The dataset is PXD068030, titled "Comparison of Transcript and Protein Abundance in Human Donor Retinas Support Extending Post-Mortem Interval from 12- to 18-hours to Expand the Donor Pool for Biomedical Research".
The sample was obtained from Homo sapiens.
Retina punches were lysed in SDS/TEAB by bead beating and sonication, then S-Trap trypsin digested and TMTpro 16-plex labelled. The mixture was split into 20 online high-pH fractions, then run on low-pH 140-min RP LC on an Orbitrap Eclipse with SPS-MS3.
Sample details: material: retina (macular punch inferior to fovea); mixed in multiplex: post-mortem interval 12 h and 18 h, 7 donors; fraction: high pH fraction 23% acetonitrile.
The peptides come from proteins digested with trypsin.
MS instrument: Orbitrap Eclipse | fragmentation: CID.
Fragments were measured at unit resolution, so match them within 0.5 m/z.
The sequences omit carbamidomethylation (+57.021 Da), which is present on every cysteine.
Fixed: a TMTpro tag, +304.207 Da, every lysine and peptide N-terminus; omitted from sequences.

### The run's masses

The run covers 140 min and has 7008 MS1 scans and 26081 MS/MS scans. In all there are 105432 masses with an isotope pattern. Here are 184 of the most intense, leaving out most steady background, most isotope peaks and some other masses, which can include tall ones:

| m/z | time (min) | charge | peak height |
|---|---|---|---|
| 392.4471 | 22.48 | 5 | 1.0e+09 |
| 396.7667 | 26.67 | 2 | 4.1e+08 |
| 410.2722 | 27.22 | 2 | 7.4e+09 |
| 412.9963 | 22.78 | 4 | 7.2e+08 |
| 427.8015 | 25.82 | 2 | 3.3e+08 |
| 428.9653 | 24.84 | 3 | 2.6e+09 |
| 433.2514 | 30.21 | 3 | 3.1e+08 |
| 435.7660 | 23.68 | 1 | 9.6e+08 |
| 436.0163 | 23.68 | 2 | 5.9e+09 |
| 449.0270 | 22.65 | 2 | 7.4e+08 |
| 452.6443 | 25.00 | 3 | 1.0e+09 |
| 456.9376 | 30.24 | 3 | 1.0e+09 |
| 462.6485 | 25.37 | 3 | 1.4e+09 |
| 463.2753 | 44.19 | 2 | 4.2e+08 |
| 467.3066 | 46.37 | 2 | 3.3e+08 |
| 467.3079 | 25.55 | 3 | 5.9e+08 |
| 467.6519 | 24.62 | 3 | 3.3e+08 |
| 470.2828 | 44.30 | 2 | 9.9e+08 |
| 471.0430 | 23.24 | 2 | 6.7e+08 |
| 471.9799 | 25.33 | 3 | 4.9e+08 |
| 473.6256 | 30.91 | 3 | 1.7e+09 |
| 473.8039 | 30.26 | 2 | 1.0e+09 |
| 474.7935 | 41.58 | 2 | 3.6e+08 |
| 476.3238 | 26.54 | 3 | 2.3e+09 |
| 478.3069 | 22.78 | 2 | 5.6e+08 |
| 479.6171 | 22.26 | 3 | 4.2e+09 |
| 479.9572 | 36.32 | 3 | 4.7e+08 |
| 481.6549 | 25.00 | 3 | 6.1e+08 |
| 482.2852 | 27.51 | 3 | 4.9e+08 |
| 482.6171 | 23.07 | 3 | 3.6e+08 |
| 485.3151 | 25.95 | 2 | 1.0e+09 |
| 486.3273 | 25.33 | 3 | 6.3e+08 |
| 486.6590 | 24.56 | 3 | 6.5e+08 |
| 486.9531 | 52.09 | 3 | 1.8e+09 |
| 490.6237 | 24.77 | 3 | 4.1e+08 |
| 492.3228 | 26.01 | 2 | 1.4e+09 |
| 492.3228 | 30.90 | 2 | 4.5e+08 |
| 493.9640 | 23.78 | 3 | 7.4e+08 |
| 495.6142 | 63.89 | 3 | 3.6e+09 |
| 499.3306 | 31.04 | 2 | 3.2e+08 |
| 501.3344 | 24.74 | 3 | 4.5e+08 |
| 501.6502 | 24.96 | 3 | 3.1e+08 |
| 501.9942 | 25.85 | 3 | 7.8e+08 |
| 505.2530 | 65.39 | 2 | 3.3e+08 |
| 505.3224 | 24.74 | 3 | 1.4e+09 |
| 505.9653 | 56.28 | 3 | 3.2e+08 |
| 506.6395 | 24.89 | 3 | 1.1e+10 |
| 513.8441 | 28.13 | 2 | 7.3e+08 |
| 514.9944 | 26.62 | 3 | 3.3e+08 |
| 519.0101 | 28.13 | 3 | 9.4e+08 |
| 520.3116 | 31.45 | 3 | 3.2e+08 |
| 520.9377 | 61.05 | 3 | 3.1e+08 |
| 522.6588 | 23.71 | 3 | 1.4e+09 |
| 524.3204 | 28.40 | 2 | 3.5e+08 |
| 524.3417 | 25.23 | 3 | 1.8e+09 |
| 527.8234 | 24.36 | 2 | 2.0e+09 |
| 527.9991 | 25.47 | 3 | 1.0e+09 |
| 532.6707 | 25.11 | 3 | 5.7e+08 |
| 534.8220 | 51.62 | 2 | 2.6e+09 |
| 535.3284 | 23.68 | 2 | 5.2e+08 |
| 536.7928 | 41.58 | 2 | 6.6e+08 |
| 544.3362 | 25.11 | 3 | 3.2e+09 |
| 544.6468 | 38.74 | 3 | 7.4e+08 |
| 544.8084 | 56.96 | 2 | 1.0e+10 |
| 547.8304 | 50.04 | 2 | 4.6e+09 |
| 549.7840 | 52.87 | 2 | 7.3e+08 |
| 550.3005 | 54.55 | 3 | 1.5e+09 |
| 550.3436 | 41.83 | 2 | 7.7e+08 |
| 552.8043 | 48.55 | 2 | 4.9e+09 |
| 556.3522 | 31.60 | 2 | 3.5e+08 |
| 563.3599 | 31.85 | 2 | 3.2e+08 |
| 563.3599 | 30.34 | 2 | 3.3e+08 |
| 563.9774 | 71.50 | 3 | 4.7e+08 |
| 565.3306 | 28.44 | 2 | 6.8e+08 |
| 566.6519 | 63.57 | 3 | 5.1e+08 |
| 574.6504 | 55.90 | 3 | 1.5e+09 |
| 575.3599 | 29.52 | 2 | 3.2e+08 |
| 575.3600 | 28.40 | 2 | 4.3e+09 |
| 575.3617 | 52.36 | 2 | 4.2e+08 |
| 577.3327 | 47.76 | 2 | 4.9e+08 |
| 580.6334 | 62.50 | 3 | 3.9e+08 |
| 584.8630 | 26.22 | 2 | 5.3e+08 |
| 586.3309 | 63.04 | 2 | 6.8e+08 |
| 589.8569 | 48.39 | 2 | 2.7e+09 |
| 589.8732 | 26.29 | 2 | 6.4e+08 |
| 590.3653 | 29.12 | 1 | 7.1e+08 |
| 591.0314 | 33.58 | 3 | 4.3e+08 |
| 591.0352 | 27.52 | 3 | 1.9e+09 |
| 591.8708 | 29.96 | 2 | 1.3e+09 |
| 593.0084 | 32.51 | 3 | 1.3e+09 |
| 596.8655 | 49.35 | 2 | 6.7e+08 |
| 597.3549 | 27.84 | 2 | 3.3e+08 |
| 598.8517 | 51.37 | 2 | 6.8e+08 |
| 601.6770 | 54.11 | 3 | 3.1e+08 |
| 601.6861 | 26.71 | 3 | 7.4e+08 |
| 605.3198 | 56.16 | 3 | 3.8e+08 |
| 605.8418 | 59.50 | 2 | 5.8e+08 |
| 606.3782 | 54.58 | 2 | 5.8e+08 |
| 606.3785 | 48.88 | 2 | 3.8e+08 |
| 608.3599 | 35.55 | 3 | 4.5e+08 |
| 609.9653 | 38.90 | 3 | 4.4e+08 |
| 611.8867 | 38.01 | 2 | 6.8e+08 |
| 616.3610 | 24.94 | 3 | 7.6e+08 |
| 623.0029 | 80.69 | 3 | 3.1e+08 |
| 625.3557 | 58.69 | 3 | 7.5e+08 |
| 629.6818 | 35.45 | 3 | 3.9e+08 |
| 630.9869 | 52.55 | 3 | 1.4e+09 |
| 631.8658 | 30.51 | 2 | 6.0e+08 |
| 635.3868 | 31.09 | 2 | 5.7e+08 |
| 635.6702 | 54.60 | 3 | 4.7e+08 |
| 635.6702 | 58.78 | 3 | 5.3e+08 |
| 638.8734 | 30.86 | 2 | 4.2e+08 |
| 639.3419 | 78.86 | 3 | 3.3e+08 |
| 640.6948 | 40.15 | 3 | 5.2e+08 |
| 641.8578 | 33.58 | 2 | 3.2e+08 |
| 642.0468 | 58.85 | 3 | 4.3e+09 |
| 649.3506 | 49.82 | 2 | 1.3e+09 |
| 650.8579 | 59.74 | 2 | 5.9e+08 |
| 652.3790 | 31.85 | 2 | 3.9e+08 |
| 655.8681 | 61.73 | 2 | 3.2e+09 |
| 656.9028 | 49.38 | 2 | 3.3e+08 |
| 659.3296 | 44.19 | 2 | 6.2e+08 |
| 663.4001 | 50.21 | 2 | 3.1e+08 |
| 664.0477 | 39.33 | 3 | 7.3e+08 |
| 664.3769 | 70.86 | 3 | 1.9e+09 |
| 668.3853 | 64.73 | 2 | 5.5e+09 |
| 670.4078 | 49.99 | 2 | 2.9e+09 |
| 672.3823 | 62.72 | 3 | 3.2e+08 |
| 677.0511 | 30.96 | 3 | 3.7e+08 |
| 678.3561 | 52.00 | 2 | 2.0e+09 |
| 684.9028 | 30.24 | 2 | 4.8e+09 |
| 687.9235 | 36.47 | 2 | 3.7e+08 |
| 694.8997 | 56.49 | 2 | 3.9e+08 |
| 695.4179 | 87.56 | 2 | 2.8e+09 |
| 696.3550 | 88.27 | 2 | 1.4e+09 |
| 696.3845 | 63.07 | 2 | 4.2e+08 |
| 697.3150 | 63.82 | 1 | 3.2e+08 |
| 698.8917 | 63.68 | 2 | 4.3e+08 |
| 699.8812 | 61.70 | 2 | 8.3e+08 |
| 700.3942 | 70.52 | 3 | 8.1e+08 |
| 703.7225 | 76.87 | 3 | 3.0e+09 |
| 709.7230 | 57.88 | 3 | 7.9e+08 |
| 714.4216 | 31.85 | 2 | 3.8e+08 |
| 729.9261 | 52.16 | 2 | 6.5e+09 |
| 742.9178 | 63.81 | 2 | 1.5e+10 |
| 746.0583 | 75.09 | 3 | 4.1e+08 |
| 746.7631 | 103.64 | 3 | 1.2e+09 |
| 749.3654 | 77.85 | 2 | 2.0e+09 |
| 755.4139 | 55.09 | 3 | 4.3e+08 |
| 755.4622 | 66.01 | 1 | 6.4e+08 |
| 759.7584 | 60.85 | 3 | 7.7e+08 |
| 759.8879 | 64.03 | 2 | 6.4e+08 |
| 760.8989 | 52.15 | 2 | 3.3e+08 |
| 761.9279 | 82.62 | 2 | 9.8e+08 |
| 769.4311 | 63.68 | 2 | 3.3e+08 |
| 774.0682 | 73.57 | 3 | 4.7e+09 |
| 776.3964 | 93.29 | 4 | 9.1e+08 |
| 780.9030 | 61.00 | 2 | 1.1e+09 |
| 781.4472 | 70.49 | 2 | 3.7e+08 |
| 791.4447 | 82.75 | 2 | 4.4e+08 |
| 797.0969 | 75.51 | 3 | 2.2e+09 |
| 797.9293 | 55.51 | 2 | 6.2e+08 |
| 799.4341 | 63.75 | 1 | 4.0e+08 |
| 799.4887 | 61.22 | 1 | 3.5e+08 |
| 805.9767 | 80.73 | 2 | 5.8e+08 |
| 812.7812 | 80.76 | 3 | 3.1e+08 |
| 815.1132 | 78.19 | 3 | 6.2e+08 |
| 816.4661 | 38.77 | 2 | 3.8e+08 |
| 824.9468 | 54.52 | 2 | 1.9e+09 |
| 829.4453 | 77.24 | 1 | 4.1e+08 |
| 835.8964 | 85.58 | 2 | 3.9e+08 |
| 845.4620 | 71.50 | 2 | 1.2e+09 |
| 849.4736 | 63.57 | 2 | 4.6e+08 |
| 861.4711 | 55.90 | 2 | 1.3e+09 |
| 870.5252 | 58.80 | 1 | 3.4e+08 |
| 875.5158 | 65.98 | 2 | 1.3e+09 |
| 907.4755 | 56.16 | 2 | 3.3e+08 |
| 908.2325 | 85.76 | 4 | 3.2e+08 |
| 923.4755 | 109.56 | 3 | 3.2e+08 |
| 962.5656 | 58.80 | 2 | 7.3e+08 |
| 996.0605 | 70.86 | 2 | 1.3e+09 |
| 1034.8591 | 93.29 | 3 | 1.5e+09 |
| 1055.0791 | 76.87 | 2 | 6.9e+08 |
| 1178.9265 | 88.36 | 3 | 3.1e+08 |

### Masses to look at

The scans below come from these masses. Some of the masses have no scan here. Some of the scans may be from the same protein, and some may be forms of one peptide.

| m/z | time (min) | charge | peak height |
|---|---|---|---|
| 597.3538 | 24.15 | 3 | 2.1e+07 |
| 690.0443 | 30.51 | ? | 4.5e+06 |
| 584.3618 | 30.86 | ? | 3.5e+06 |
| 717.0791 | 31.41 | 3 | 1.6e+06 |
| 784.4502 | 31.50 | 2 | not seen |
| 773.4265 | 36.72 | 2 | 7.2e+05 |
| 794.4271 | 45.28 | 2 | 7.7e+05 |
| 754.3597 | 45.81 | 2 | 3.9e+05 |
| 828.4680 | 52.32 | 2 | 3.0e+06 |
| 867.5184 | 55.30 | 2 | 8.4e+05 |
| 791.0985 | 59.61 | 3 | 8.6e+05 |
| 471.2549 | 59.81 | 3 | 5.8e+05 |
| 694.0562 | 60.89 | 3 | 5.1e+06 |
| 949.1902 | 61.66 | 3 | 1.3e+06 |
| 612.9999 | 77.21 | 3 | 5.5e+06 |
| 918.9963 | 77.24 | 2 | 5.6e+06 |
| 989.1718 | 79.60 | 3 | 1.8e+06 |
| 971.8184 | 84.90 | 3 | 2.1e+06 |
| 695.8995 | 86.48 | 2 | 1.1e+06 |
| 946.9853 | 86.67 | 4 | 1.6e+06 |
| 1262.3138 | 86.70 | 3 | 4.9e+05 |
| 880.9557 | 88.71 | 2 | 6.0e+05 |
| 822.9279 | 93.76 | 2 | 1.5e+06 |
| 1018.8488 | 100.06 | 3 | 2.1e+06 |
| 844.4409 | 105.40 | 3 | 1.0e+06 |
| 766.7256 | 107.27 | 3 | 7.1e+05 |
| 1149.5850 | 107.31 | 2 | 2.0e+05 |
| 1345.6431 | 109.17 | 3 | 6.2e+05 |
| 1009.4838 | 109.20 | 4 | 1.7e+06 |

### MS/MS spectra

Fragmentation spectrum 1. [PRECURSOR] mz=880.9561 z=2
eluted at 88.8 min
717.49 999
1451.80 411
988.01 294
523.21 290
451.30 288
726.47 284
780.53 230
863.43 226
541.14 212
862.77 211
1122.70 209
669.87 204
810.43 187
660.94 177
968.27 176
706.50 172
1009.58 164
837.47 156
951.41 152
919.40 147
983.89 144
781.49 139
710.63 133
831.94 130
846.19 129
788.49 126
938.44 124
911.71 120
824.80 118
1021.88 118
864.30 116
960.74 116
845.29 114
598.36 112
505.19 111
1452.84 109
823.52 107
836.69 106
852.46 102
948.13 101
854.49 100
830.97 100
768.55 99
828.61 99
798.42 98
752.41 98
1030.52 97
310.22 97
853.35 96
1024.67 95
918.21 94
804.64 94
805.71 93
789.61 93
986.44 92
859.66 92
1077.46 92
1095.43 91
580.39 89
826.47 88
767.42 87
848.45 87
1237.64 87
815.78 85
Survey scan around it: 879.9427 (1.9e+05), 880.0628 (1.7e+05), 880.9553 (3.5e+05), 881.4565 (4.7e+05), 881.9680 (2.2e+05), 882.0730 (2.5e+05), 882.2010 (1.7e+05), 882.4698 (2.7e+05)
Annotated peaks: 310.22 -> y2, 752.41 -> y6, 810.43 -> b4, 823.52 -> y7, 938.44 -> b6, 951.41 -> y9, 1009.58 -> b7, 1122.70 -> b8, 1237.64 -> b9, 1451.80 -> b11, 1452.84 -> b11 M+1
Candidates:
1. NYDIGAALDTIQY 85%
2. another sequence or form 15%
Source protein: Sequestosome-1 (SQSTM1, Q13501)

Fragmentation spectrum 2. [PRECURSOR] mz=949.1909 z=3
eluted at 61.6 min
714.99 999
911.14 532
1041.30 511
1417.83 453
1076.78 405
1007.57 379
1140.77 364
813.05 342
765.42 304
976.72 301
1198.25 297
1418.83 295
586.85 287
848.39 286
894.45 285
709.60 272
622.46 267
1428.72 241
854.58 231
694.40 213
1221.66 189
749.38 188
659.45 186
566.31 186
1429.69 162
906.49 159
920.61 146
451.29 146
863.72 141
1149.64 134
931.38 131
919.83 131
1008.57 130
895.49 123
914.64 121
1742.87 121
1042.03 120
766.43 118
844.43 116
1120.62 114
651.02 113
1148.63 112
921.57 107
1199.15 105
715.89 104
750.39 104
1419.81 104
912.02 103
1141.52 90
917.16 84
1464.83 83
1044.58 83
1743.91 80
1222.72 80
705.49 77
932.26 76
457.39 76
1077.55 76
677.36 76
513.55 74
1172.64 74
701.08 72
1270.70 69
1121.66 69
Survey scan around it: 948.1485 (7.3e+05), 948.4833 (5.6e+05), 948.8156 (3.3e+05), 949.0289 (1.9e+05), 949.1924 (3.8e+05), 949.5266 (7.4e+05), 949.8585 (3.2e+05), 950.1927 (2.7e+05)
Annotated peaks: 451.29 -> y1, 566.31 -> y2, 586.85 -> b8²⁺, 622.46 -> b9²⁺, 651.02 -> b10²⁺, 677.36 -> y3-NH3, 694.40 -> y3, 709.60 -> y10²⁺, 714.99 -> b11²⁺, 765.42 -> y4, 766.43 -> y4 M+1, 813.05 -> b13²⁺, 844.43 -> b5, 854.58 -> b14-H2O²⁺, 863.72 -> b14²⁺, 894.45 -> y5, 895.49 -> y5 M+1, 911.14 -> b15-H2O²⁺, 919.83 -> b15²⁺, 931.38 -> b6, 932.26 -> b6 M+1, 976.72 -> b16²⁺, 1007.57 -> y6, 1008.57 -> y6 M+1, 1041.30 -> b17²⁺, 1042.03 -> y17-H2O²⁺, 1044.58 -> b7, 1076.78 -> b18²⁺, 1120.62 -> y7, 1121.66 -> y7 M+1, 1140.77 -> b19²⁺, 1172.64 -> b8, 1198.25 -> b20²⁺, 1221.66 -> y8, 1222.72 -> y8 M+1, 1417.83 -> y10, 1418.83 -> y10 M+1, 1428.72 -> b11, 1429.69 -> b11 M+1
Candidates:
1. SSHEVSLQAGQPVTILEAQDK 99%
Source protein: Rho guanine nucleotide exchange factor 37 (ARHGEF37, A1IGU5)

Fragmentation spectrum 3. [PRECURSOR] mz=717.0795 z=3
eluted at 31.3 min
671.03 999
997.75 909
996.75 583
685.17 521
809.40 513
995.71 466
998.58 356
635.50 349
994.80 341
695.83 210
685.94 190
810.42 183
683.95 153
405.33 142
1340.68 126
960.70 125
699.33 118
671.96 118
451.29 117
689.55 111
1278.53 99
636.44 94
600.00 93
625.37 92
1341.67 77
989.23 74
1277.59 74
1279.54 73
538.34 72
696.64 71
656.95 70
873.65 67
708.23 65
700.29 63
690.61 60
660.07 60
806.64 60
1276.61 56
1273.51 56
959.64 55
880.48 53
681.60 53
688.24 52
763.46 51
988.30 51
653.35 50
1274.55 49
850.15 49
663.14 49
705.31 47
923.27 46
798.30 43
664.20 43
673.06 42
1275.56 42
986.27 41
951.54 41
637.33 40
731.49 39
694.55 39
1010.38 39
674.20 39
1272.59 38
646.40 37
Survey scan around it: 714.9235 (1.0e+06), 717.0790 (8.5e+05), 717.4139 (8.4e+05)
Annotated peaks: 405.33 -> y5²⁺, 451.29 -> y1, 538.34 -> y2, 600.00 -> b9²⁺, 625.37 -> y3, 635.50 -> b10²⁺, 671.03 -> b11²⁺, 731.49 -> y13²⁺, 806.64 -> b14²⁺, 809.40 -> y5, 810.42 -> y5 M+1, 850.15 -> b15²⁺, 873.65 -> y15²⁺, 880.48 -> y6, 1340.68 -> b11, 1341.67 -> b11 M+1
Candidates:
1. VQRPPSAASAAPSSSK 99%
Source protein: Nucleoporin NUP188 (NUP188, Q5SRE5)

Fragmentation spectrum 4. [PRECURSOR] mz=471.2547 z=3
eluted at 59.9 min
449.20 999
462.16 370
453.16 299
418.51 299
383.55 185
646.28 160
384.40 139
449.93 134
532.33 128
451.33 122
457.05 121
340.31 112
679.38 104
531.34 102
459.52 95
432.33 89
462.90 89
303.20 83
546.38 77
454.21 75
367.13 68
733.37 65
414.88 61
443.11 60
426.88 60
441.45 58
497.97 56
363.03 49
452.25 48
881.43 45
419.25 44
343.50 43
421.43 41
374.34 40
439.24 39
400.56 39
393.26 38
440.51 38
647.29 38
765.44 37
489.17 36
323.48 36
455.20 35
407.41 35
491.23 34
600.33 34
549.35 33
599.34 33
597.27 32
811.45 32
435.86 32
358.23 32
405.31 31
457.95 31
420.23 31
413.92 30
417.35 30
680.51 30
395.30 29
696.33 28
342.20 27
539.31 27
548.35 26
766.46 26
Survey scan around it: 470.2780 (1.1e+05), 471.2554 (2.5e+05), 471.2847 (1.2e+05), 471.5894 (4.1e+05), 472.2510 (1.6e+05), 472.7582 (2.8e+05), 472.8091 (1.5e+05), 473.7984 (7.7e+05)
Annotated peaks: 303.20 -> y2, 340.31 -> b3²⁺, 531.34 -> y4, 532.33 -> b2, 646.28 -> y5, 647.29 -> y5 M+1, 679.38 -> b3, 680.51 -> b3 M+1, 733.37 -> y6, 881.43 -> b5
Candidates:
1. INFSDLDQR 99%
Source protein: Pericentriolar material 1 protein (PCM1, Q15154)

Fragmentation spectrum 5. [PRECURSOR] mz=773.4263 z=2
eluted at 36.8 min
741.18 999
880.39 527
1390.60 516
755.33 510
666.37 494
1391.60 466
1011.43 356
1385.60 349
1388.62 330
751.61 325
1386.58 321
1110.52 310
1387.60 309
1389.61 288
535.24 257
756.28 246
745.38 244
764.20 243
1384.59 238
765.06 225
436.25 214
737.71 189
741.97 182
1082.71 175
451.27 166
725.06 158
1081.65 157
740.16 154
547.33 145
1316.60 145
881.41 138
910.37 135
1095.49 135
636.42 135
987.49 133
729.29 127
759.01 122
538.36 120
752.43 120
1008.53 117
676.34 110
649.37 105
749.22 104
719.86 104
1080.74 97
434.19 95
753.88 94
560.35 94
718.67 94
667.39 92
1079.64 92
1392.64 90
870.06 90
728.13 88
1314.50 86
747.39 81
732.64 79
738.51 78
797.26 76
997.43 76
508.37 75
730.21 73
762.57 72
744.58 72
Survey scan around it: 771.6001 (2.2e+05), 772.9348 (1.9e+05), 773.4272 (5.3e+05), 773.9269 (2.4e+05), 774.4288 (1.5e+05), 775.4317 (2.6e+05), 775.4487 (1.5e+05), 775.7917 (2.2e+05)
Annotated peaks: 434.19 -> y1-NH3, 436.25 -> b1, 451.27 -> y1, 535.24 -> b2, 538.36 -> y2, 636.42 -> b3, 649.37 -> y3-NH3, 666.37 -> y3, 667.39 -> y3 M+1, 747.39 -> b4-H2O, 880.39 -> b5, 881.41 -> b5 M+1, 910.37 -> y5, 1008.53 -> b6, 1011.43 -> y6, 1095.49 -> b7, 1110.52 -> y7
Candidates:
1. MVTEDQSK 99%
Source protein: Large ribosomal subunit protein mL39 (MRPL39, Q9NYK5)

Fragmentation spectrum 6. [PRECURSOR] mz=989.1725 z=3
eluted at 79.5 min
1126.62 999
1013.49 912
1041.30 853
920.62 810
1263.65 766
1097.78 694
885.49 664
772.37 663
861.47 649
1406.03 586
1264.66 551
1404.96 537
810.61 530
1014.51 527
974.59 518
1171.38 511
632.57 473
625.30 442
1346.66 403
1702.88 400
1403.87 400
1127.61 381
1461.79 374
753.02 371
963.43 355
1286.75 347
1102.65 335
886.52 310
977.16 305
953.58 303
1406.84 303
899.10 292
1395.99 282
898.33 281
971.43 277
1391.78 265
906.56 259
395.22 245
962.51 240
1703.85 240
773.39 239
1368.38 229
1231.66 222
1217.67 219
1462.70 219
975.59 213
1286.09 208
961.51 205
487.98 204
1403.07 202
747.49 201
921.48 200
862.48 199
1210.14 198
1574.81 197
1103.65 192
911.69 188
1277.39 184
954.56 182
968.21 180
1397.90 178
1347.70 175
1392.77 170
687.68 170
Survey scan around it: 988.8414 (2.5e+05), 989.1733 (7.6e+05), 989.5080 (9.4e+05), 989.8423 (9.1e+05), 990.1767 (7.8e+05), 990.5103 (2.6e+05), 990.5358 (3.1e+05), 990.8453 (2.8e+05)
Annotated peaks: 395.22 -> y3, 487.98 -> b6²⁺, 625.30 -> y5, 632.57 -> y10²⁺, 747.49 -> b4, 753.02 -> y12²⁺, 772.37 -> y6, 773.39 -> y6 M+1, 810.61 -> y13²⁺, 861.47 -> b5, 862.48 -> b5 M+1, 885.49 -> y7, 886.52 -> y7 M+1, 911.69 -> b13-H2O²⁺, 920.62 -> b13²⁺, 968.21 -> b14-H2O²⁺, 974.59 -> b6, 975.59 -> b6 M+1, 977.16 -> b14²⁺, 1013.49 -> y8, 1014.51 -> y8 M+1, 1041.30 -> b15²⁺, 1097.78 -> b16²⁺, 1102.65 -> b7, 1103.65 -> b7 M+1, 1126.62 -> y9, 1127.61 -> y9 M+1, 1171.38 -> b17²⁺, 1217.67 -> y20²⁺, 1231.66 -> b8, 1263.65 -> y10, 1264.66 -> y10 M+1, 1277.39 -> b19-H2O²⁺, 1286.09 -> b19²⁺, 1346.66 -> b9, 1347.70 -> b9 M+1, 1391.78 -> y11, 1392.77 -> y11 M+1, 1461.79 -> b10, 1462.70 -> b10 M+1, 1574.81 -> b11, 1702.88 -> b12, 1703.85 -> b12 M+1
Candidates:
1. NLSQNIQEDDLQHLQLFTEYGR 99%
Source protein: Atlastin-2 (ATL2, Q8NHH9)

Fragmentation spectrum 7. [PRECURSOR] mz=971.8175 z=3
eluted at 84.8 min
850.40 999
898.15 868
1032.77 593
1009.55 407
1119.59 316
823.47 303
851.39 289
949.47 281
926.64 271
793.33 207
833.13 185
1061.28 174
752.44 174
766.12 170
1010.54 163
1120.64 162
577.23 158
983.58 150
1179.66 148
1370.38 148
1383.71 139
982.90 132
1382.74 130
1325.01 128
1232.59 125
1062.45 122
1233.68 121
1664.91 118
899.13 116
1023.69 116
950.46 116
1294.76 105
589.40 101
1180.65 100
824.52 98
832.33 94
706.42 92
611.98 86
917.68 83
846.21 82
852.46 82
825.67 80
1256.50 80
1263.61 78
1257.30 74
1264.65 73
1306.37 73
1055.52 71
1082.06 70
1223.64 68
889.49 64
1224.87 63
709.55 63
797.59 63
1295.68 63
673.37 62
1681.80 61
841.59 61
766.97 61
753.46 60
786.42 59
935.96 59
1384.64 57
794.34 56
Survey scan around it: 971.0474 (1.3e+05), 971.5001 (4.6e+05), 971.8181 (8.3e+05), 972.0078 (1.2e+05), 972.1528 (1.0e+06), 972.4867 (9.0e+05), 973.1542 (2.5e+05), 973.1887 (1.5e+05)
Annotated peaks: 577.23 -> y4, 589.40 -> b3, 706.42 -> y5, 709.55 -> y13²⁺, 752.44 -> b4, 753.46 -> b4 M+1, 793.33 -> y6, 794.34 -> y6 M+1, 823.47 -> b5, 824.52 -> b5 M+1, 832.33 -> y7-H2O or b13-H2O²⁺, 841.59 -> b13²⁺, 850.40 -> y7, 851.39 -> y7 M+1, 898.15 -> b14²⁺, 917.68 -> b15-H2O²⁺, 926.64 -> b15²⁺, 949.47 -> y8, 950.46 -> y8 M+1, 982.90 -> b16²⁺, 1009.55 -> b6, 1010.54 -> b6 M+1, 1023.69 -> b17-H2O²⁺, 1032.77 -> b17²⁺, 1061.28 -> b18²⁺, 1119.59 -> y10, 1120.64 -> y10 M+1, 1179.66 -> b8, 1180.65 -> b8 M+1, 1232.59 -> y11, 1294.76 -> b9, 1295.68 -> b9 M+1, 1370.38 -> b23²⁺, 1681.80 -> b13
Candidates:
1. GQVYAWGLDSDGQLGLVGSEECIR 99%
Source protein: Probable E3 ubiquitin-protein ligase HERC4 (HERC4, Q5GLZ8)

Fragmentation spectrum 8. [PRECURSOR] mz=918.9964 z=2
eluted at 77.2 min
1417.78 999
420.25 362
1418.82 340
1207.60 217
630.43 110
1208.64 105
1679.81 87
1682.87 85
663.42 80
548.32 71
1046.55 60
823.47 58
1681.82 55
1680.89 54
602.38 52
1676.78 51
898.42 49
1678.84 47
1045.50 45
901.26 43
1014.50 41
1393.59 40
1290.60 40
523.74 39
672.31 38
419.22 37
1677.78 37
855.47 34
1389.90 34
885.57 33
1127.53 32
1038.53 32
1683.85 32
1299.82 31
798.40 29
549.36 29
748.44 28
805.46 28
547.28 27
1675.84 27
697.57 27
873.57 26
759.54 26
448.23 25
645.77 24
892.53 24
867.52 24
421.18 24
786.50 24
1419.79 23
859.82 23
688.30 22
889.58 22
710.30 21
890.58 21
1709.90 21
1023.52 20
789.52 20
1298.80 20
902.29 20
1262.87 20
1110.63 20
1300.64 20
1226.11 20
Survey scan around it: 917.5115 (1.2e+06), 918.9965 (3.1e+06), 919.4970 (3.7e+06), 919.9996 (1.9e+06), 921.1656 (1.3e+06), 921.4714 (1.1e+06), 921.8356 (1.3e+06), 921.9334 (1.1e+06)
Annotated peaks: 420.25 -> b1, 421.18 -> b1 M+1, 448.23 -> y3, 547.28 -> y4, 602.38 -> a3, 630.43 -> b3, 710.30 -> y5, 786.50 -> a5, 805.46 -> y6-H2O, 823.47 -> y6, 867.52 -> b6-H2O, 885.57 -> b6, 1014.50 -> b7, 1023.52 -> y8, 1127.53 -> b8, 1207.60 -> y10, 1208.64 -> y10 M+1, 1290.60 -> b9, 1389.90 -> b10, 1417.78 -> y12, 1418.82 -> y12 M+1
Candidates:
1. DPLPSAELYVLCR 99%
Source protein: Probable bifunctional dTTP/UTP pyrophosphatase/methyltransferase protein (ASMTL, O95671)

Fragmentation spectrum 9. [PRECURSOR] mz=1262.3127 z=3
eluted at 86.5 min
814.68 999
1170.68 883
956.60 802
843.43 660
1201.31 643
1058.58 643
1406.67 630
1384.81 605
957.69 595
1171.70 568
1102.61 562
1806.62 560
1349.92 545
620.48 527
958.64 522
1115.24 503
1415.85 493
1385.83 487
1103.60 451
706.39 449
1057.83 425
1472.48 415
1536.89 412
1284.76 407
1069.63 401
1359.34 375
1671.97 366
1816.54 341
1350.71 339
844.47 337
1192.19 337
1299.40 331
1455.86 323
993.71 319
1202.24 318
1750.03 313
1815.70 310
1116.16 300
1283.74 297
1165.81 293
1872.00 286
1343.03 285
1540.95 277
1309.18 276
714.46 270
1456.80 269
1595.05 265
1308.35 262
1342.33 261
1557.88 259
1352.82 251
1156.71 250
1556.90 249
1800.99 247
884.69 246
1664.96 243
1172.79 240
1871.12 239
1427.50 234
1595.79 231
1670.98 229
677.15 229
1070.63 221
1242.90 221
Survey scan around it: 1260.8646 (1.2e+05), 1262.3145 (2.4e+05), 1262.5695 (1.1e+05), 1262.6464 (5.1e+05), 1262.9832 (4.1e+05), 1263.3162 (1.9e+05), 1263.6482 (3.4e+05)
Annotated peaks: 620.48 -> b8²⁺, 677.15 -> b9²⁺, 706.39 -> b3, 714.46 -> y6, 814.68 -> b11²⁺, 843.43 -> y7, 844.47 -> y7 M+1, 956.60 -> y8, 957.69 -> y8 M+1, 993.71 -> b15²⁺, 1057.83 -> b16²⁺, 1069.63 -> y9, 1070.63 -> y9 M+1, 1102.61 -> b7, 1103.60 -> b7 M+1, 1115.24 -> b17²⁺, 1156.71 -> b18-H2O²⁺, 1165.81 -> b18²⁺, 1170.68 -> y10, 1171.70 -> y10 M+1, 1201.31 -> b19²⁺, 1242.90 -> b20-H2O²⁺ or b20-NH3²⁺, 1283.74 -> y11, 1308.35 -> b21²⁺, 1342.33 -> y24²⁺, 1352.82 -> b9, 1384.81 -> y12, 1385.83 -> y12 M+1, 1427.50 -> y26²⁺, 1455.86 -> y13, 1456.80 -> y13 M+1, 1556.90 -> y14, 1557.88 -> y14 M+1, 1595.79 -> y29-NH3²⁺ or y29-H2O²⁺, 1670.98 -> y15, 1871.12 -> y17, 1872.00 -> y17 M+1
Candidates:
1. LCQPEGIHICDGTEAENTATLTLLEQQGLIR 99%
Source protein: Phosphoenolpyruvate carboxykinase [GTP], mitochondrial (PCK2, Q16822)

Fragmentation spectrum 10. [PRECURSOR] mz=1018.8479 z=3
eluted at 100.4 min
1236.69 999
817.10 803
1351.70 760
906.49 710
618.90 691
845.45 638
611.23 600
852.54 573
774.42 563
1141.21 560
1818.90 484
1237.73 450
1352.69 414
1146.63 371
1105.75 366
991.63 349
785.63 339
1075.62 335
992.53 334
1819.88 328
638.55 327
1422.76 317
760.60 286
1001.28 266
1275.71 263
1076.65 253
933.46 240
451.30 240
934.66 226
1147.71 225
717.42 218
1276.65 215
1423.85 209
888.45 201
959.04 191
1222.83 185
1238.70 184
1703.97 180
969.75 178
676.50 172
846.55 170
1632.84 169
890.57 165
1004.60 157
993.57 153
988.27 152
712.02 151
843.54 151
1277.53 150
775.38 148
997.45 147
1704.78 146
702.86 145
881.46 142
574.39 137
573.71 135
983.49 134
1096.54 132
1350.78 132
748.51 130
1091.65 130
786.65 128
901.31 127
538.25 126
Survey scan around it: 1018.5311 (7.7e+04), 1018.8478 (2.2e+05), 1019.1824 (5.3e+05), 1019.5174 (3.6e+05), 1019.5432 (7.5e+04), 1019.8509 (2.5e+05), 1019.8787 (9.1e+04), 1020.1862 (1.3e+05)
Annotated peaks: 451.30 -> y1, 611.23 -> y2, 618.90 -> y7²⁺, 638.55 -> b10²⁺, 676.50 -> y8²⁺, 702.86 -> b11²⁺, 712.02 -> y9²⁺, 717.42 -> b4, 760.60 -> b12²⁺, 774.42 -> y3, 775.38 -> y3 M+1, 817.10 -> b13²⁺, 843.54 -> b14-H2O²⁺, 845.45 -> y4, 846.55 -> y4 M+1, 852.54 -> b14²⁺, 881.46 -> y12-H2O²⁺, 890.57 -> y12²⁺, 933.46 -> b6, 992.53 -> y5, 993.57 -> y5 M+1, 1004.60 -> b7, 1075.62 -> b8, 1076.65 -> b8 M+1, 1096.54 -> b18-H2O²⁺, 1105.75 -> b18²⁺, 1141.21 -> b19²⁺, 1146.63 -> b9, 1147.71 -> b9 M+1, 1222.83 -> b20²⁺, 1236.69 -> y7, 1237.73 -> y7 M+1, 1275.71 -> b10, 1276.65 -> b10 M+1, 1351.70 -> y8, 1352.69 -> y8 M+1, 1422.76 -> y9, 1423.85 -> y9 M+1, 1632.84 -> b13, 1703.97 -> b14, 1704.78 -> b14 M+1, 1818.90 -> b15, 1819.88 -> b15 M+1
Candidates:
1. EGLLSEAAAEEDIADPFFAYCK 99%
Source protein: PHD finger protein 14 (PHF14, O94880)

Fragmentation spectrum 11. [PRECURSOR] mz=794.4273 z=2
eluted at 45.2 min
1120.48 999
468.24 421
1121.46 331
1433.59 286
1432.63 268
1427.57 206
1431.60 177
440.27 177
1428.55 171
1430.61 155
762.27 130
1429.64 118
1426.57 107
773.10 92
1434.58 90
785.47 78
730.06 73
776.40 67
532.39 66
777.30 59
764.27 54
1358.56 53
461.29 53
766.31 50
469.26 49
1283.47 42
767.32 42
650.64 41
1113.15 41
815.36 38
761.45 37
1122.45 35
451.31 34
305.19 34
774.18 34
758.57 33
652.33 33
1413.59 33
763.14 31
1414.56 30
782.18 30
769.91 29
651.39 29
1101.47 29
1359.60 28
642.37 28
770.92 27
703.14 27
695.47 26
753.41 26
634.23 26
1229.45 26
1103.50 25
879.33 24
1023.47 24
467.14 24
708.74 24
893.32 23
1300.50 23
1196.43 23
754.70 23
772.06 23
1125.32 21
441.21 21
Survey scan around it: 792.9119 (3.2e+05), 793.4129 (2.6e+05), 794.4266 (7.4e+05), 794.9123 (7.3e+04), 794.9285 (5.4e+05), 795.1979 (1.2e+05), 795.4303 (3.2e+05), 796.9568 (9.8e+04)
Annotated peaks: 440.27 -> a1, 468.24 -> b1, 634.23 -> b3-H2O, 652.33 -> b3, 773.10 -> y7, 774.18 -> y7 M+1, 785.47 -> parent-H2O²⁺, 815.36 -> b4, 1023.47 -> y9, 1101.47 -> b7, 1103.50 -> y10-NH3, 1120.48 -> y10, 1121.46 -> y10 M+1, 1229.45 -> b8, 1283.47 -> b9-NH3, 1300.50 -> b9, 1413.59 -> b10, 1414.56 -> b10 M+1
Candidates:
1. YPSYSQAQALR 99%
Source protein: Bifunctional peptidase and (3S)-lysyl hydroxylase JMJD7 (JMJD7, P0C870)

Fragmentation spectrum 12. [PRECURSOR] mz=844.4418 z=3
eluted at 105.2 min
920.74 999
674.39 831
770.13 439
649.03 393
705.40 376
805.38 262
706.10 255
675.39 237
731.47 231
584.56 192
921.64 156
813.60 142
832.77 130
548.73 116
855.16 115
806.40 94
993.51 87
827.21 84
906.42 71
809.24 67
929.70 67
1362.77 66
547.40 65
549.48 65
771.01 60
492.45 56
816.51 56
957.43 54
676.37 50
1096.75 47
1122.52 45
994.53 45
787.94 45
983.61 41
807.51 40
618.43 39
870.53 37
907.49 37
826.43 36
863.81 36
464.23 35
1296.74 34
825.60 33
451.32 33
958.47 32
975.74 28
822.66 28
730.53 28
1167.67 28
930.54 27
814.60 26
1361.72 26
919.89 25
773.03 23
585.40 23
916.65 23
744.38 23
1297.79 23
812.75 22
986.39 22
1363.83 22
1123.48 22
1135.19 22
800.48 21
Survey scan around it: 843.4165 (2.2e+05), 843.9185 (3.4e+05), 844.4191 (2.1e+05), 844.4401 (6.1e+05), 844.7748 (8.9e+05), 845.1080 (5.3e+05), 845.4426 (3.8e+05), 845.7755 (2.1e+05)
Annotated peaks: 464.23 -> y3, 547.40 -> b2, 584.56 -> b8²⁺, 618.43 -> y10²⁺, 649.03 -> b9²⁺, 674.39 -> y5, 675.39 -> y5 M+1, 705.40 -> b10²⁺, 770.13 -> b11²⁺, 805.38 -> y6, 806.40 -> y6 M+1, 813.60 -> b12²⁺, 855.16 -> b13-H2O²⁺, 870.53 -> b5, 906.42 -> y7, 907.49 -> y7 M+1, 920.74 -> b14-H2O²⁺, 929.70 -> b14²⁺, 983.61 -> b6, 993.51 -> y8, 994.53 -> y8 M+1, 1096.75 -> b7, 1122.52 -> y9, 1123.48 -> y9 M+1, 1167.67 -> b8, 1296.74 -> b9, 1297.79 -> b9 M+1
Candidates:
1. ELPPELLAEIESTMPLCER 99%
Source protein: Nipped-B-like protein (NIPBL, Q6KC79)

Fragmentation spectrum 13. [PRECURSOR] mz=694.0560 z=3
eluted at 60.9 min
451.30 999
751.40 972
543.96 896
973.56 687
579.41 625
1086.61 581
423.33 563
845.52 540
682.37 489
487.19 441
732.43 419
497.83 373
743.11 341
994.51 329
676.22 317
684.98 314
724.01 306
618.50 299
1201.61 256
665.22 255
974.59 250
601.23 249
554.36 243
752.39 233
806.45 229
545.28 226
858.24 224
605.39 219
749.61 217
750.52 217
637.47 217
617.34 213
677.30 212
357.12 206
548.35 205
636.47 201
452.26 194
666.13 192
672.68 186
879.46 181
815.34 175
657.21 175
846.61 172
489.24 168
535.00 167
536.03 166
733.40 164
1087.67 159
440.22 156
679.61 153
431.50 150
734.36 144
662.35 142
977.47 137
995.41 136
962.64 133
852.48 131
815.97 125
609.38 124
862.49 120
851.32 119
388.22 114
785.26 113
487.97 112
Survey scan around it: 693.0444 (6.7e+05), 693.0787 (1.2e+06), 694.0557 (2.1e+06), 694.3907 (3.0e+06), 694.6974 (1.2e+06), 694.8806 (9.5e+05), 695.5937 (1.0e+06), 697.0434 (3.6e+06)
Annotated peaks: 440.22 -> y5²⁺, 451.30 -> y1, 452.26 -> y1 M+1, 487.19 -> b6²⁺, 497.83 -> y6²⁺, 535.00 -> b7-H2O²⁺, 543.96 -> b7²⁺, 554.36 -> y7²⁺, 579.41 -> y2, 617.34 -> b3, 618.50 -> y8²⁺, 684.98 -> b10-H2O²⁺, 732.43 -> b4 or y10²⁺, 751.40 -> y4, 752.39 -> y4 M+1, 806.45 -> b12-H2O²⁺, 815.34 -> b12²⁺, 845.52 -> b5, 846.61 -> b5 M+1, 862.49 -> y5-NH3, 879.46 -> y5, 973.56 -> b6, 974.59 -> b6 M+1, 977.47 -> y6-NH3, 994.51 -> y6, 995.41 -> y6 M+1, 1086.61 -> b7, 1087.67 -> b7 M+1, 1201.61 -> b8
Candidates:
1. ALQDLQLDQGN[Deamidated]QK 95%
Source protein: Leucine zipper transcription factor-like protein 1 (LZTFL1, Q9NQ48)

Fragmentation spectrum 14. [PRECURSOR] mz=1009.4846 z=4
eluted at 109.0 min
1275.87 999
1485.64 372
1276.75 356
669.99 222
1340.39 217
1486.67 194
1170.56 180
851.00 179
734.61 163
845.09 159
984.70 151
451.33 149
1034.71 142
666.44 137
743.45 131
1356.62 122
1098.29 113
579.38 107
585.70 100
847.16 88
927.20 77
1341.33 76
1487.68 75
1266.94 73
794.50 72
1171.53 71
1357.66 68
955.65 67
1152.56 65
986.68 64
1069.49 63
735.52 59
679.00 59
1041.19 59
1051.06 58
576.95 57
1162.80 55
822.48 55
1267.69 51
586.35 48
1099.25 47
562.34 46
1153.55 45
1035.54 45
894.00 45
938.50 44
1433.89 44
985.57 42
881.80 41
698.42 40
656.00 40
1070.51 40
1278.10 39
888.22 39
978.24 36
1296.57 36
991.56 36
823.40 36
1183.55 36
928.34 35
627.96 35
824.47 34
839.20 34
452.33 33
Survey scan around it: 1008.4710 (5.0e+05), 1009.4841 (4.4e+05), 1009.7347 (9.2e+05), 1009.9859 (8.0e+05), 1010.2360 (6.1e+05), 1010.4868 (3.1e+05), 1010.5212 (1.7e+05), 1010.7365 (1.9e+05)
Annotated peaks: 451.33 -> y1, 452.33 -> y1 M+1, 562.34 -> y2-NH3, 579.38 -> y2, 585.70 -> b8²⁺, 627.96 -> y8²⁺, 666.44 -> y3, 743.45 -> b10²⁺, 794.50 -> y4, 822.48 -> b5-H2O, 823.40 -> b5-H2O M+1, 847.16 -> y12²⁺, 984.70 -> y14²⁺, 1034.71 -> b15²⁺, 1041.19 -> y15²⁺, 1069.49 -> b7, 1070.51 -> b7 M+1, 1098.29 -> y16²⁺, 1152.56 -> b8-H2O, 1162.80 -> y17²⁺, 1170.56 -> b8, 1171.53 -> b8 M+1, 1275.87 -> y19²⁺, 1278.10 -> b19²⁺, 1340.39 -> y20²⁺, 1356.62 -> b9, 1357.66 -> b9 M+1, 1485.64 -> b10, 1486.67 -> b10 M+1
Candidates:
1. GFSDEDNTWEPEENLDCPDLIAEFLQSQK 99%
Source protein: Chromobox protein homolog 1 (CBX1, P83916)

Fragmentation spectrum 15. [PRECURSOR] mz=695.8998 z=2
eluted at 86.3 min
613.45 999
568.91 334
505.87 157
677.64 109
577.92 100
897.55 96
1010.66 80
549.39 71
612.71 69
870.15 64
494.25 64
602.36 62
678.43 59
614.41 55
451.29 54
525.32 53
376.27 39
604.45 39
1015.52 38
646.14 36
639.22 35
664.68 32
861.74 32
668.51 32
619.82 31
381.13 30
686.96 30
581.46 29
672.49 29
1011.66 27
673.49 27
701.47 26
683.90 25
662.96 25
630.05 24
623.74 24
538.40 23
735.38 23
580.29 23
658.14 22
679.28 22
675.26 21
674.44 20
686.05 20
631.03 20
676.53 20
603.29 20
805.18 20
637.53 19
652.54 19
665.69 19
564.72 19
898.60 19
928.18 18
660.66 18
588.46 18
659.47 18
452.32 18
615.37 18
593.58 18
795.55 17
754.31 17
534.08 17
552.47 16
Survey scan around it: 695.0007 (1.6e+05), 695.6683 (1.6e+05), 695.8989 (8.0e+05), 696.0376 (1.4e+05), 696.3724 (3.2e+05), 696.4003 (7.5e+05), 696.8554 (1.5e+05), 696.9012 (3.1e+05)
Annotated peaks: 376.27 -> b1, 381.13 -> y4, 494.25 -> y5, 602.36 -> b3, 603.29 -> b3 M+1, 701.47 -> b4, 897.55 -> b6, 898.60 -> b6 M+1, 1010.66 -> b7, 1011.66 -> b7 M+1, 1015.52 -> y10
Candidates:
1. APEVPVISGAF 90%
Source protein: Large ribosomal subunit protein mL39 (MRPL39, Q9NYK5)

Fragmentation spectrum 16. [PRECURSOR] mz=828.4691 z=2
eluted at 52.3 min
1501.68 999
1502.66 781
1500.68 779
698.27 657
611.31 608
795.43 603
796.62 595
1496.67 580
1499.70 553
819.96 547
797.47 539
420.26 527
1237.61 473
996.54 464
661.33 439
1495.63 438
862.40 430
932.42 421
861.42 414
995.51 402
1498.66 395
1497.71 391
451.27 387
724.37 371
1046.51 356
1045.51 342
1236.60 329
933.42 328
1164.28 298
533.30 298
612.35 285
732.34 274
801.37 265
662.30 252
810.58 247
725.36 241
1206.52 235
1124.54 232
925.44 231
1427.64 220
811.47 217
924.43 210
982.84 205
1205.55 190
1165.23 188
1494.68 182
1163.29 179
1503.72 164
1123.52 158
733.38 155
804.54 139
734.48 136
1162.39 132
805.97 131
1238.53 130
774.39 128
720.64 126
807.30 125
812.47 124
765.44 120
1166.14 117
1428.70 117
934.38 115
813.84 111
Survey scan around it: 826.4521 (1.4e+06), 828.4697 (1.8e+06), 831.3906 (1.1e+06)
Annotated peaks: 420.26 -> b1, 451.27 -> y1, 533.30 -> b2, 611.31 -> y2, 612.35 -> y2 M+1, 661.33 -> b3, 724.37 -> y3, 732.34 -> b4, 733.38 -> b4 M+1, 795.43 -> y4, 861.42 -> b5, 924.43 -> y5, 932.42 -> b6, 995.51 -> y6, 1045.51 -> b7, 1123.52 -> y7, 1205.55 -> b8, 1236.60 -> y8
Candidates:
1. DLQAEALCK 99%
Source protein: BAG family molecular chaperone regulator 1 (BAG1, Q99933)

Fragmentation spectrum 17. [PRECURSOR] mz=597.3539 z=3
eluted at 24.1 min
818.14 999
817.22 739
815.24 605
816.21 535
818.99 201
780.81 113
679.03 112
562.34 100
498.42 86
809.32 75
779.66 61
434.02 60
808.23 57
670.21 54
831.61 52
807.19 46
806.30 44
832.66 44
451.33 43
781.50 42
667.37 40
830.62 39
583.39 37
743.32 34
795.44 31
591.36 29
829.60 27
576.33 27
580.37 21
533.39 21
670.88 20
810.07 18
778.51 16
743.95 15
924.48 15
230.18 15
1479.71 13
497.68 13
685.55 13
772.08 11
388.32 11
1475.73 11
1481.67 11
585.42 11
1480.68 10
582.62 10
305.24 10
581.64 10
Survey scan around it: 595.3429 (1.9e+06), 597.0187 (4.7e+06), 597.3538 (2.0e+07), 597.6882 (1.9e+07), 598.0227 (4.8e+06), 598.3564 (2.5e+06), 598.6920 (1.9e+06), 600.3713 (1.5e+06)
Annotated peaks: 451.33 -> y1, 498.42 -> b3²⁺, 562.34 -> b4²⁺ or y2-H2O, 580.37 -> y2, 591.36 -> parent-H2O³⁺, 667.37 -> y3, 679.03 -> y6²⁺, 795.44 -> y4, 924.48 -> y5
Candidates:
1. EKEQSEK 90%
Source protein: Nipped-B-like protein (NIPBL, Q6KC79) (or a close relative)

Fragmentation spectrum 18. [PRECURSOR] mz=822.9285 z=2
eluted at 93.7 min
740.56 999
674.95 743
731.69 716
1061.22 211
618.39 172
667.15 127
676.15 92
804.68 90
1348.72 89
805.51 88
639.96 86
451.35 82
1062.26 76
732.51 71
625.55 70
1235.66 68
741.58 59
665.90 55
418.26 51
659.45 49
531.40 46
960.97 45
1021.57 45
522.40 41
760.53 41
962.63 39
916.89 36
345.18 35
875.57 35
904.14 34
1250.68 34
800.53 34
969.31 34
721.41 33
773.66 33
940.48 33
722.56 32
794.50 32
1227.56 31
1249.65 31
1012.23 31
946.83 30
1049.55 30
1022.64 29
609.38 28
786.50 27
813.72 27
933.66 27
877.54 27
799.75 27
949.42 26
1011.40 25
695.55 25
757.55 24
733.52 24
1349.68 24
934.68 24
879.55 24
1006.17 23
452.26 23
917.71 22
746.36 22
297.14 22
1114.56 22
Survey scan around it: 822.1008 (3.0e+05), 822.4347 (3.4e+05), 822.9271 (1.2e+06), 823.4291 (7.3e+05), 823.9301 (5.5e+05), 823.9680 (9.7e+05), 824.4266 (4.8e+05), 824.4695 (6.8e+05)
Annotated peaks: 297.14 -> y2, 418.26 -> b1, 531.40 -> b2, 659.45 -> b4, 760.53 -> b5, 875.57 -> b6, 962.63 -> b7, 1021.57 -> a8, 1049.55 -> b8, 1114.56 -> y11, 1227.56 -> y12, 1235.66 -> b10, 1348.72 -> b11, 1349.68 -> b11 M+1
Candidates:
1. IIGATDSSGELMF 90%
Source protein: Chromobox protein homolog 1 (CBX1, P83916) (or a close relative)

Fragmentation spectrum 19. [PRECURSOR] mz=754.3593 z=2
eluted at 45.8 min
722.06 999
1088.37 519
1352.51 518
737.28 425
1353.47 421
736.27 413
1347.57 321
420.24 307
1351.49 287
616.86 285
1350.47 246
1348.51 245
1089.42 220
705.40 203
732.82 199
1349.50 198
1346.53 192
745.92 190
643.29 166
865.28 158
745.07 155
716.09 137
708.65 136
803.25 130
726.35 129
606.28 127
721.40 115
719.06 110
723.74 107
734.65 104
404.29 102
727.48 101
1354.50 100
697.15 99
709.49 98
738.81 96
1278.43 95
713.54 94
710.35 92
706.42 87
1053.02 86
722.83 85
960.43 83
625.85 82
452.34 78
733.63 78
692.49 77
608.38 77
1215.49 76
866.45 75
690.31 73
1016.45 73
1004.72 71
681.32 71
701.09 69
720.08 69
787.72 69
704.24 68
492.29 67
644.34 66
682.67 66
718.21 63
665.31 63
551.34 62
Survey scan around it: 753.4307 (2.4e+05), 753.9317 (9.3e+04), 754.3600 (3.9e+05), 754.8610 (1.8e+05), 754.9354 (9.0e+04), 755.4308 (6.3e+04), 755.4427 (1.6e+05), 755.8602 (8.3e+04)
Annotated peaks: 420.24 -> b1, 606.28 -> b2, 616.86 -> b7²⁺, 643.29 -> y5, 644.34 -> y5 M+1, 665.31 -> b8²⁺, 705.40 -> b3, 706.42 -> b3 M+1, 803.25 -> y6, 865.28 -> b4, 866.45 -> b4 M+1, 1088.37 -> y8, 1089.42 -> y8 M+1, 1215.49 -> b7-NH3
Candidates:
1. DWVCPNRPC 99%
Source protein: Bifunctional peptidase and (3S)-lysyl hydroxylase JMJD7 (JMJD7, P0C870) (or a close relative)

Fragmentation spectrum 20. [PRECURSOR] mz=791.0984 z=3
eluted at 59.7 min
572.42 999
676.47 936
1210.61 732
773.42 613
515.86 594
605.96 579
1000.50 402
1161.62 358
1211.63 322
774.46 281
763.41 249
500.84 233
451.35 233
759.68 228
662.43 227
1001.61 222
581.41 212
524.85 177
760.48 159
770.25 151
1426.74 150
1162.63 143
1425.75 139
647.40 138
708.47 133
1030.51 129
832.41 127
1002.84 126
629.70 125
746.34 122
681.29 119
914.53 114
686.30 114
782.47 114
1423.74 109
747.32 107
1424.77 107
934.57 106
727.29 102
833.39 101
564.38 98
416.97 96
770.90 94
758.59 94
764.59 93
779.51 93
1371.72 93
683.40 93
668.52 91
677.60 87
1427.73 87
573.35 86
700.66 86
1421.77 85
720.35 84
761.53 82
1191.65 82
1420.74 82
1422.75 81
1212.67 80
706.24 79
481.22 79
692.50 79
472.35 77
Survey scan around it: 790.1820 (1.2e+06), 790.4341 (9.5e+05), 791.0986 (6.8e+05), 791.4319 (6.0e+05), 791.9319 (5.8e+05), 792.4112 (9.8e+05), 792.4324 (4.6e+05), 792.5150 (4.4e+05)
Annotated peaks: 481.22 -> b6²⁺, 500.84 -> y10²⁺, 605.96 -> y12²⁺, 662.43 -> y13²⁺, 686.30 -> b10²⁺, 706.24 -> y14²⁺, 746.34 -> b4, 770.90 -> b12²⁺, 832.41 -> y8, 1000.50 -> y10, 1001.61 -> y10 M+1, 1030.51 -> b7-H2O, 1161.62 -> b8, 1162.63 -> b8 M+1, 1210.61 -> y12, 1211.63 -> y12 M+1, 1371.72 -> b10
Candidates:
1. ALEQSQSLPLPAPTSTSPSR 90%
Source protein: Guanine nucleotide exchange factor DBS (MCF2L, O15068)

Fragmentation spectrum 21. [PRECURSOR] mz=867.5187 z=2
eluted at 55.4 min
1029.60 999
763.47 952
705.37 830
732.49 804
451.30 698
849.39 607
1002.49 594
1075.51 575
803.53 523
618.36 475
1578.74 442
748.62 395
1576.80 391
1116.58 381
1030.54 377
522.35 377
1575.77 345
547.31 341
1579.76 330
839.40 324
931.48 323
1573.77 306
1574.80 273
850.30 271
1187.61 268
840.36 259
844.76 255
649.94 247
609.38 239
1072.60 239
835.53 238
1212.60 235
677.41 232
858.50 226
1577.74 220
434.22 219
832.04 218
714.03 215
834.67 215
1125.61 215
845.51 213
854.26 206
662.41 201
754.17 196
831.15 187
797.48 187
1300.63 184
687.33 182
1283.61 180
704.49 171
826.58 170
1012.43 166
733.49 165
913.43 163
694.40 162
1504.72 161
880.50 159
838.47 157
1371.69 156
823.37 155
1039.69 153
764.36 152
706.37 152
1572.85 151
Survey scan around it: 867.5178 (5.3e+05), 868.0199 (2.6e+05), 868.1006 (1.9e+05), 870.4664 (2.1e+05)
Annotated peaks: 434.22 -> b1, 451.30 -> y1, 522.35 -> y2, 547.31 -> b2, 618.36 -> b3, 677.41 -> a4, 687.33 -> b4-H2O, 705.37 -> b4, 706.37 -> b4 M+1, 732.49 -> y4, 733.49 -> y4 M+1, 803.53 -> y5, 858.50 -> parent-H2O²⁺, 913.43 -> b6-H2O, 931.48 -> b6, 1002.49 -> b7, 1029.60 -> y7, 1030.54 -> y7 M+1, 1116.58 -> y8, 1187.61 -> y9, 1212.60 -> b9, 1283.61 -> b10, 1300.63 -> y10
Candidates:
1. ELASPEAPLAK 99%
Source protein: Zinc transporter ZIP2 (SLC39A2, Q9NP94)

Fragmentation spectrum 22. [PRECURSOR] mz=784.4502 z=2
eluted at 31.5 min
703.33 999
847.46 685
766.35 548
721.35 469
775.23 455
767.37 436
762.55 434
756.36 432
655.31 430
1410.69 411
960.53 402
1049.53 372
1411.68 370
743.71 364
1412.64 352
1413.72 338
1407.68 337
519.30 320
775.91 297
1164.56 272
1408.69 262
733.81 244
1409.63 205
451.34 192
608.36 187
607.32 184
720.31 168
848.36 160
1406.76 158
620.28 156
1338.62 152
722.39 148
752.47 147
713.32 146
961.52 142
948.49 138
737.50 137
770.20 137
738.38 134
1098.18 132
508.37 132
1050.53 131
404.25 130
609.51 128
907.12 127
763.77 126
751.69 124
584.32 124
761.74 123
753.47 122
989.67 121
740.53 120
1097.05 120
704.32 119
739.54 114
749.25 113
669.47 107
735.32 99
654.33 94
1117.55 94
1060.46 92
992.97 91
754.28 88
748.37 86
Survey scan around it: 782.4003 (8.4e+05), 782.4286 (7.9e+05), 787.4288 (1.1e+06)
Annotated peaks: 404.25 -> b1, 451.34 -> y1, 508.37 -> y2, 519.30 -> b2, 620.28 -> b3, 703.33 -> b4-H2O, 704.32 -> b4-H2O M+1, 721.35 -> b4, 722.39 -> b4 M+1, 775.23 -> parent-H2O²⁺, 847.46 -> y5, 848.36 -> y5 M+1, 948.49 -> y6, 1049.53 -> y7, 1050.53 -> y7 M+1, 1060.46 -> b7, 1117.55 -> b8, 1164.56 -> y8
Candidates:
1. VDTTPNQGK 99%
Source protein: Ribosome-binding protein 1 (RRBP1, Q9P2E9)

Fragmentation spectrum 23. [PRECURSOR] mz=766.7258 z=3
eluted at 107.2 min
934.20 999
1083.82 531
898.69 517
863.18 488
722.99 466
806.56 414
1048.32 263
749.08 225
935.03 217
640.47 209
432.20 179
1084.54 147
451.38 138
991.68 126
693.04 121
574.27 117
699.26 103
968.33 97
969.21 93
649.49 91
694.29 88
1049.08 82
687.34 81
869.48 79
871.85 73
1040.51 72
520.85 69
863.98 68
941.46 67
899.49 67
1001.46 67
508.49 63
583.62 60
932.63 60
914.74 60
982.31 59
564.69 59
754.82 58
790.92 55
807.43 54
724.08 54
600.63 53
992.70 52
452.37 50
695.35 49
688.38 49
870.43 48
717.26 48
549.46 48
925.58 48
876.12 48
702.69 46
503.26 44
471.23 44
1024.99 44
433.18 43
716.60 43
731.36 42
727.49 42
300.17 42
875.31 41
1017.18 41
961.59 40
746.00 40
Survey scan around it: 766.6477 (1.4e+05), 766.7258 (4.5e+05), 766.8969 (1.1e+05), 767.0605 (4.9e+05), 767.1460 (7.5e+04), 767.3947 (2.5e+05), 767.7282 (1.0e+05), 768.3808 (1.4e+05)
Annotated peaks: 300.17 -> y3-NH3, 432.20 -> y4, 433.18 -> y4 M+1, 503.26 -> y5, 574.27 -> y6, 640.47 -> b9-H2O²⁺, 649.49 -> b9²⁺, 687.34 -> y7, 693.04 -> b10²⁺, 806.56 -> b12²⁺, 863.18 -> b13²⁺, 898.69 -> b14²⁺, 934.20 -> b15²⁺, 941.46 -> b5, 991.68 -> b16²⁺, 1001.46 -> y10, 1040.51 -> b6, 1048.32 -> b17²⁺, 1083.82 -> b18²⁺
Candidates:
1. EECFAVGSLSQVIAADLAN 90%
Source protein: Sec1 family domain-containing protein 2 (SCFD2, Q8WU76)

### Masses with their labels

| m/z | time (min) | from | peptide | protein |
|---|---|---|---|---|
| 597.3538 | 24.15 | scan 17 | EKEQSEK | NIPBL (or a close relative) |
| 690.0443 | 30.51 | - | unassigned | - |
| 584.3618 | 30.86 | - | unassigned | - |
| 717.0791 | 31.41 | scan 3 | VQRPPSAASAAPSSSK | NUP188 |
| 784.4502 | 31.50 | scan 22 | VDTTPNQGK | RRBP1 |
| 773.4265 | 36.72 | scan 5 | MVTEDQSK | MRPL39 |
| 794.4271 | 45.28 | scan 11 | YPSYSQAQALR | JMJD7 |
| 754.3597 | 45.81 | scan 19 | DWVCPNRPC | JMJD7 (or a close relative) |
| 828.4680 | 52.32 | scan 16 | DLQAEALCK | BAG1 |
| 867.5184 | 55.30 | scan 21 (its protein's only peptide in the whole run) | ELASPEAPLAK | SLC39A2 (rests on one peptide) |
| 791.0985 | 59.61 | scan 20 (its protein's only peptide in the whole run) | ALEQSQSLPLPAPTSTSPSR | MCF2L (rests on one peptide) |
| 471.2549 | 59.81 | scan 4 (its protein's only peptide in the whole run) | INFSDLDQR | PCM1 (rests on one peptide) |
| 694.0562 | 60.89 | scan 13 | ALQDLQLDQGN[Deamidated]QK | LZTFL1 |
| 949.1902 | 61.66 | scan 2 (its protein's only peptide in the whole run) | SSHEVSLQAGQPVTILEAQDK | ARHGEF37 (rests on one peptide) |
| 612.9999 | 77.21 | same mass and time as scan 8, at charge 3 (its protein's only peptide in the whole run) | DPLPSAELYVLCR | ASMTL (rests on one peptide) |
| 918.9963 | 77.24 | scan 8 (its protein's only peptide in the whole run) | DPLPSAELYVLCR | ASMTL (rests on one peptide) |
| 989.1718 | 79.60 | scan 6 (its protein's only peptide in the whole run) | NLSQNIQEDDLQHLQLFTEYGR | ATL2 (rests on one peptide) |
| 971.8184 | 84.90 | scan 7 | GQVYAWGLDSDGQLGLVGSEECIR | HERC4 |
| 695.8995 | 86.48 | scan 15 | APEVPVISGAF | MRPL39 |
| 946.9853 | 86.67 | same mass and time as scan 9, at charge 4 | LCQPEGIHICDGTEAENTATLTLLEQQGLIR | PCK2 |
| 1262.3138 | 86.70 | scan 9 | LCQPEGIHICDGTEAENTATLTLLEQQGLIR | PCK2 |
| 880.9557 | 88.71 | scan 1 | NYDIGAALDTIQY | SQSTM1 |
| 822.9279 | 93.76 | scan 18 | IIGATDSSGELMF | CBX1 (or a close relative) |
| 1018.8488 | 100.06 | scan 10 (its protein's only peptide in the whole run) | EGLLSEAAAEEDIADPFFAYCK | PHF14 (rests on one peptide) |
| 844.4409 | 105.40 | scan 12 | ELPPELLAEIESTMPLCER | NIPBL |
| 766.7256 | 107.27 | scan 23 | EECFAVGSLSQVIAADLAN | SCFD2 |
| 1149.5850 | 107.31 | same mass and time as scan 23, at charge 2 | EECFAVGSLSQVIAADLAN | SCFD2 |
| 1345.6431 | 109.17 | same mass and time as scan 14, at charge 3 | GFSDEDNTWEPEENLDCPDLIAEFLQSQK | CBX1 |
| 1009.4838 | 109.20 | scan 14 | GFSDEDNTWEPEENLDCPDLIAEFLQSQK | CBX1 |

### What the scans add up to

- Scans 5 and 15: 2 peptides of Large ribosomal subunit protein mL39 (MRPL39, Q9NYK5). These scans cover residues 169-179 and 323-330 of its 338 residues.
- Scans 11 and 19: 2 peptides of Bifunctional peptidase and (3S)-lysyl hydroxylase JMJD7 (JMJD7, P0C870). These scans cover residues 44-52 and 250-260 of its 316 residues. 1 of the peptides could also come from a close relative.
- Scans 12 and 17: 2 peptides of Nipped-B-like protein (NIPBL, Q6KC79). These scans cover residues 335-341 and 1050-1068 of its 2804 residues. 1 of the peptides could also come from a close relative.
- Scans 14 and 18: 2 peptides of Chromobox protein homolog 1 (CBX1, P83916). These scans cover residues 44-72 and 122-134 of its 185 residues. 1 of the peptides could also come from a close relative.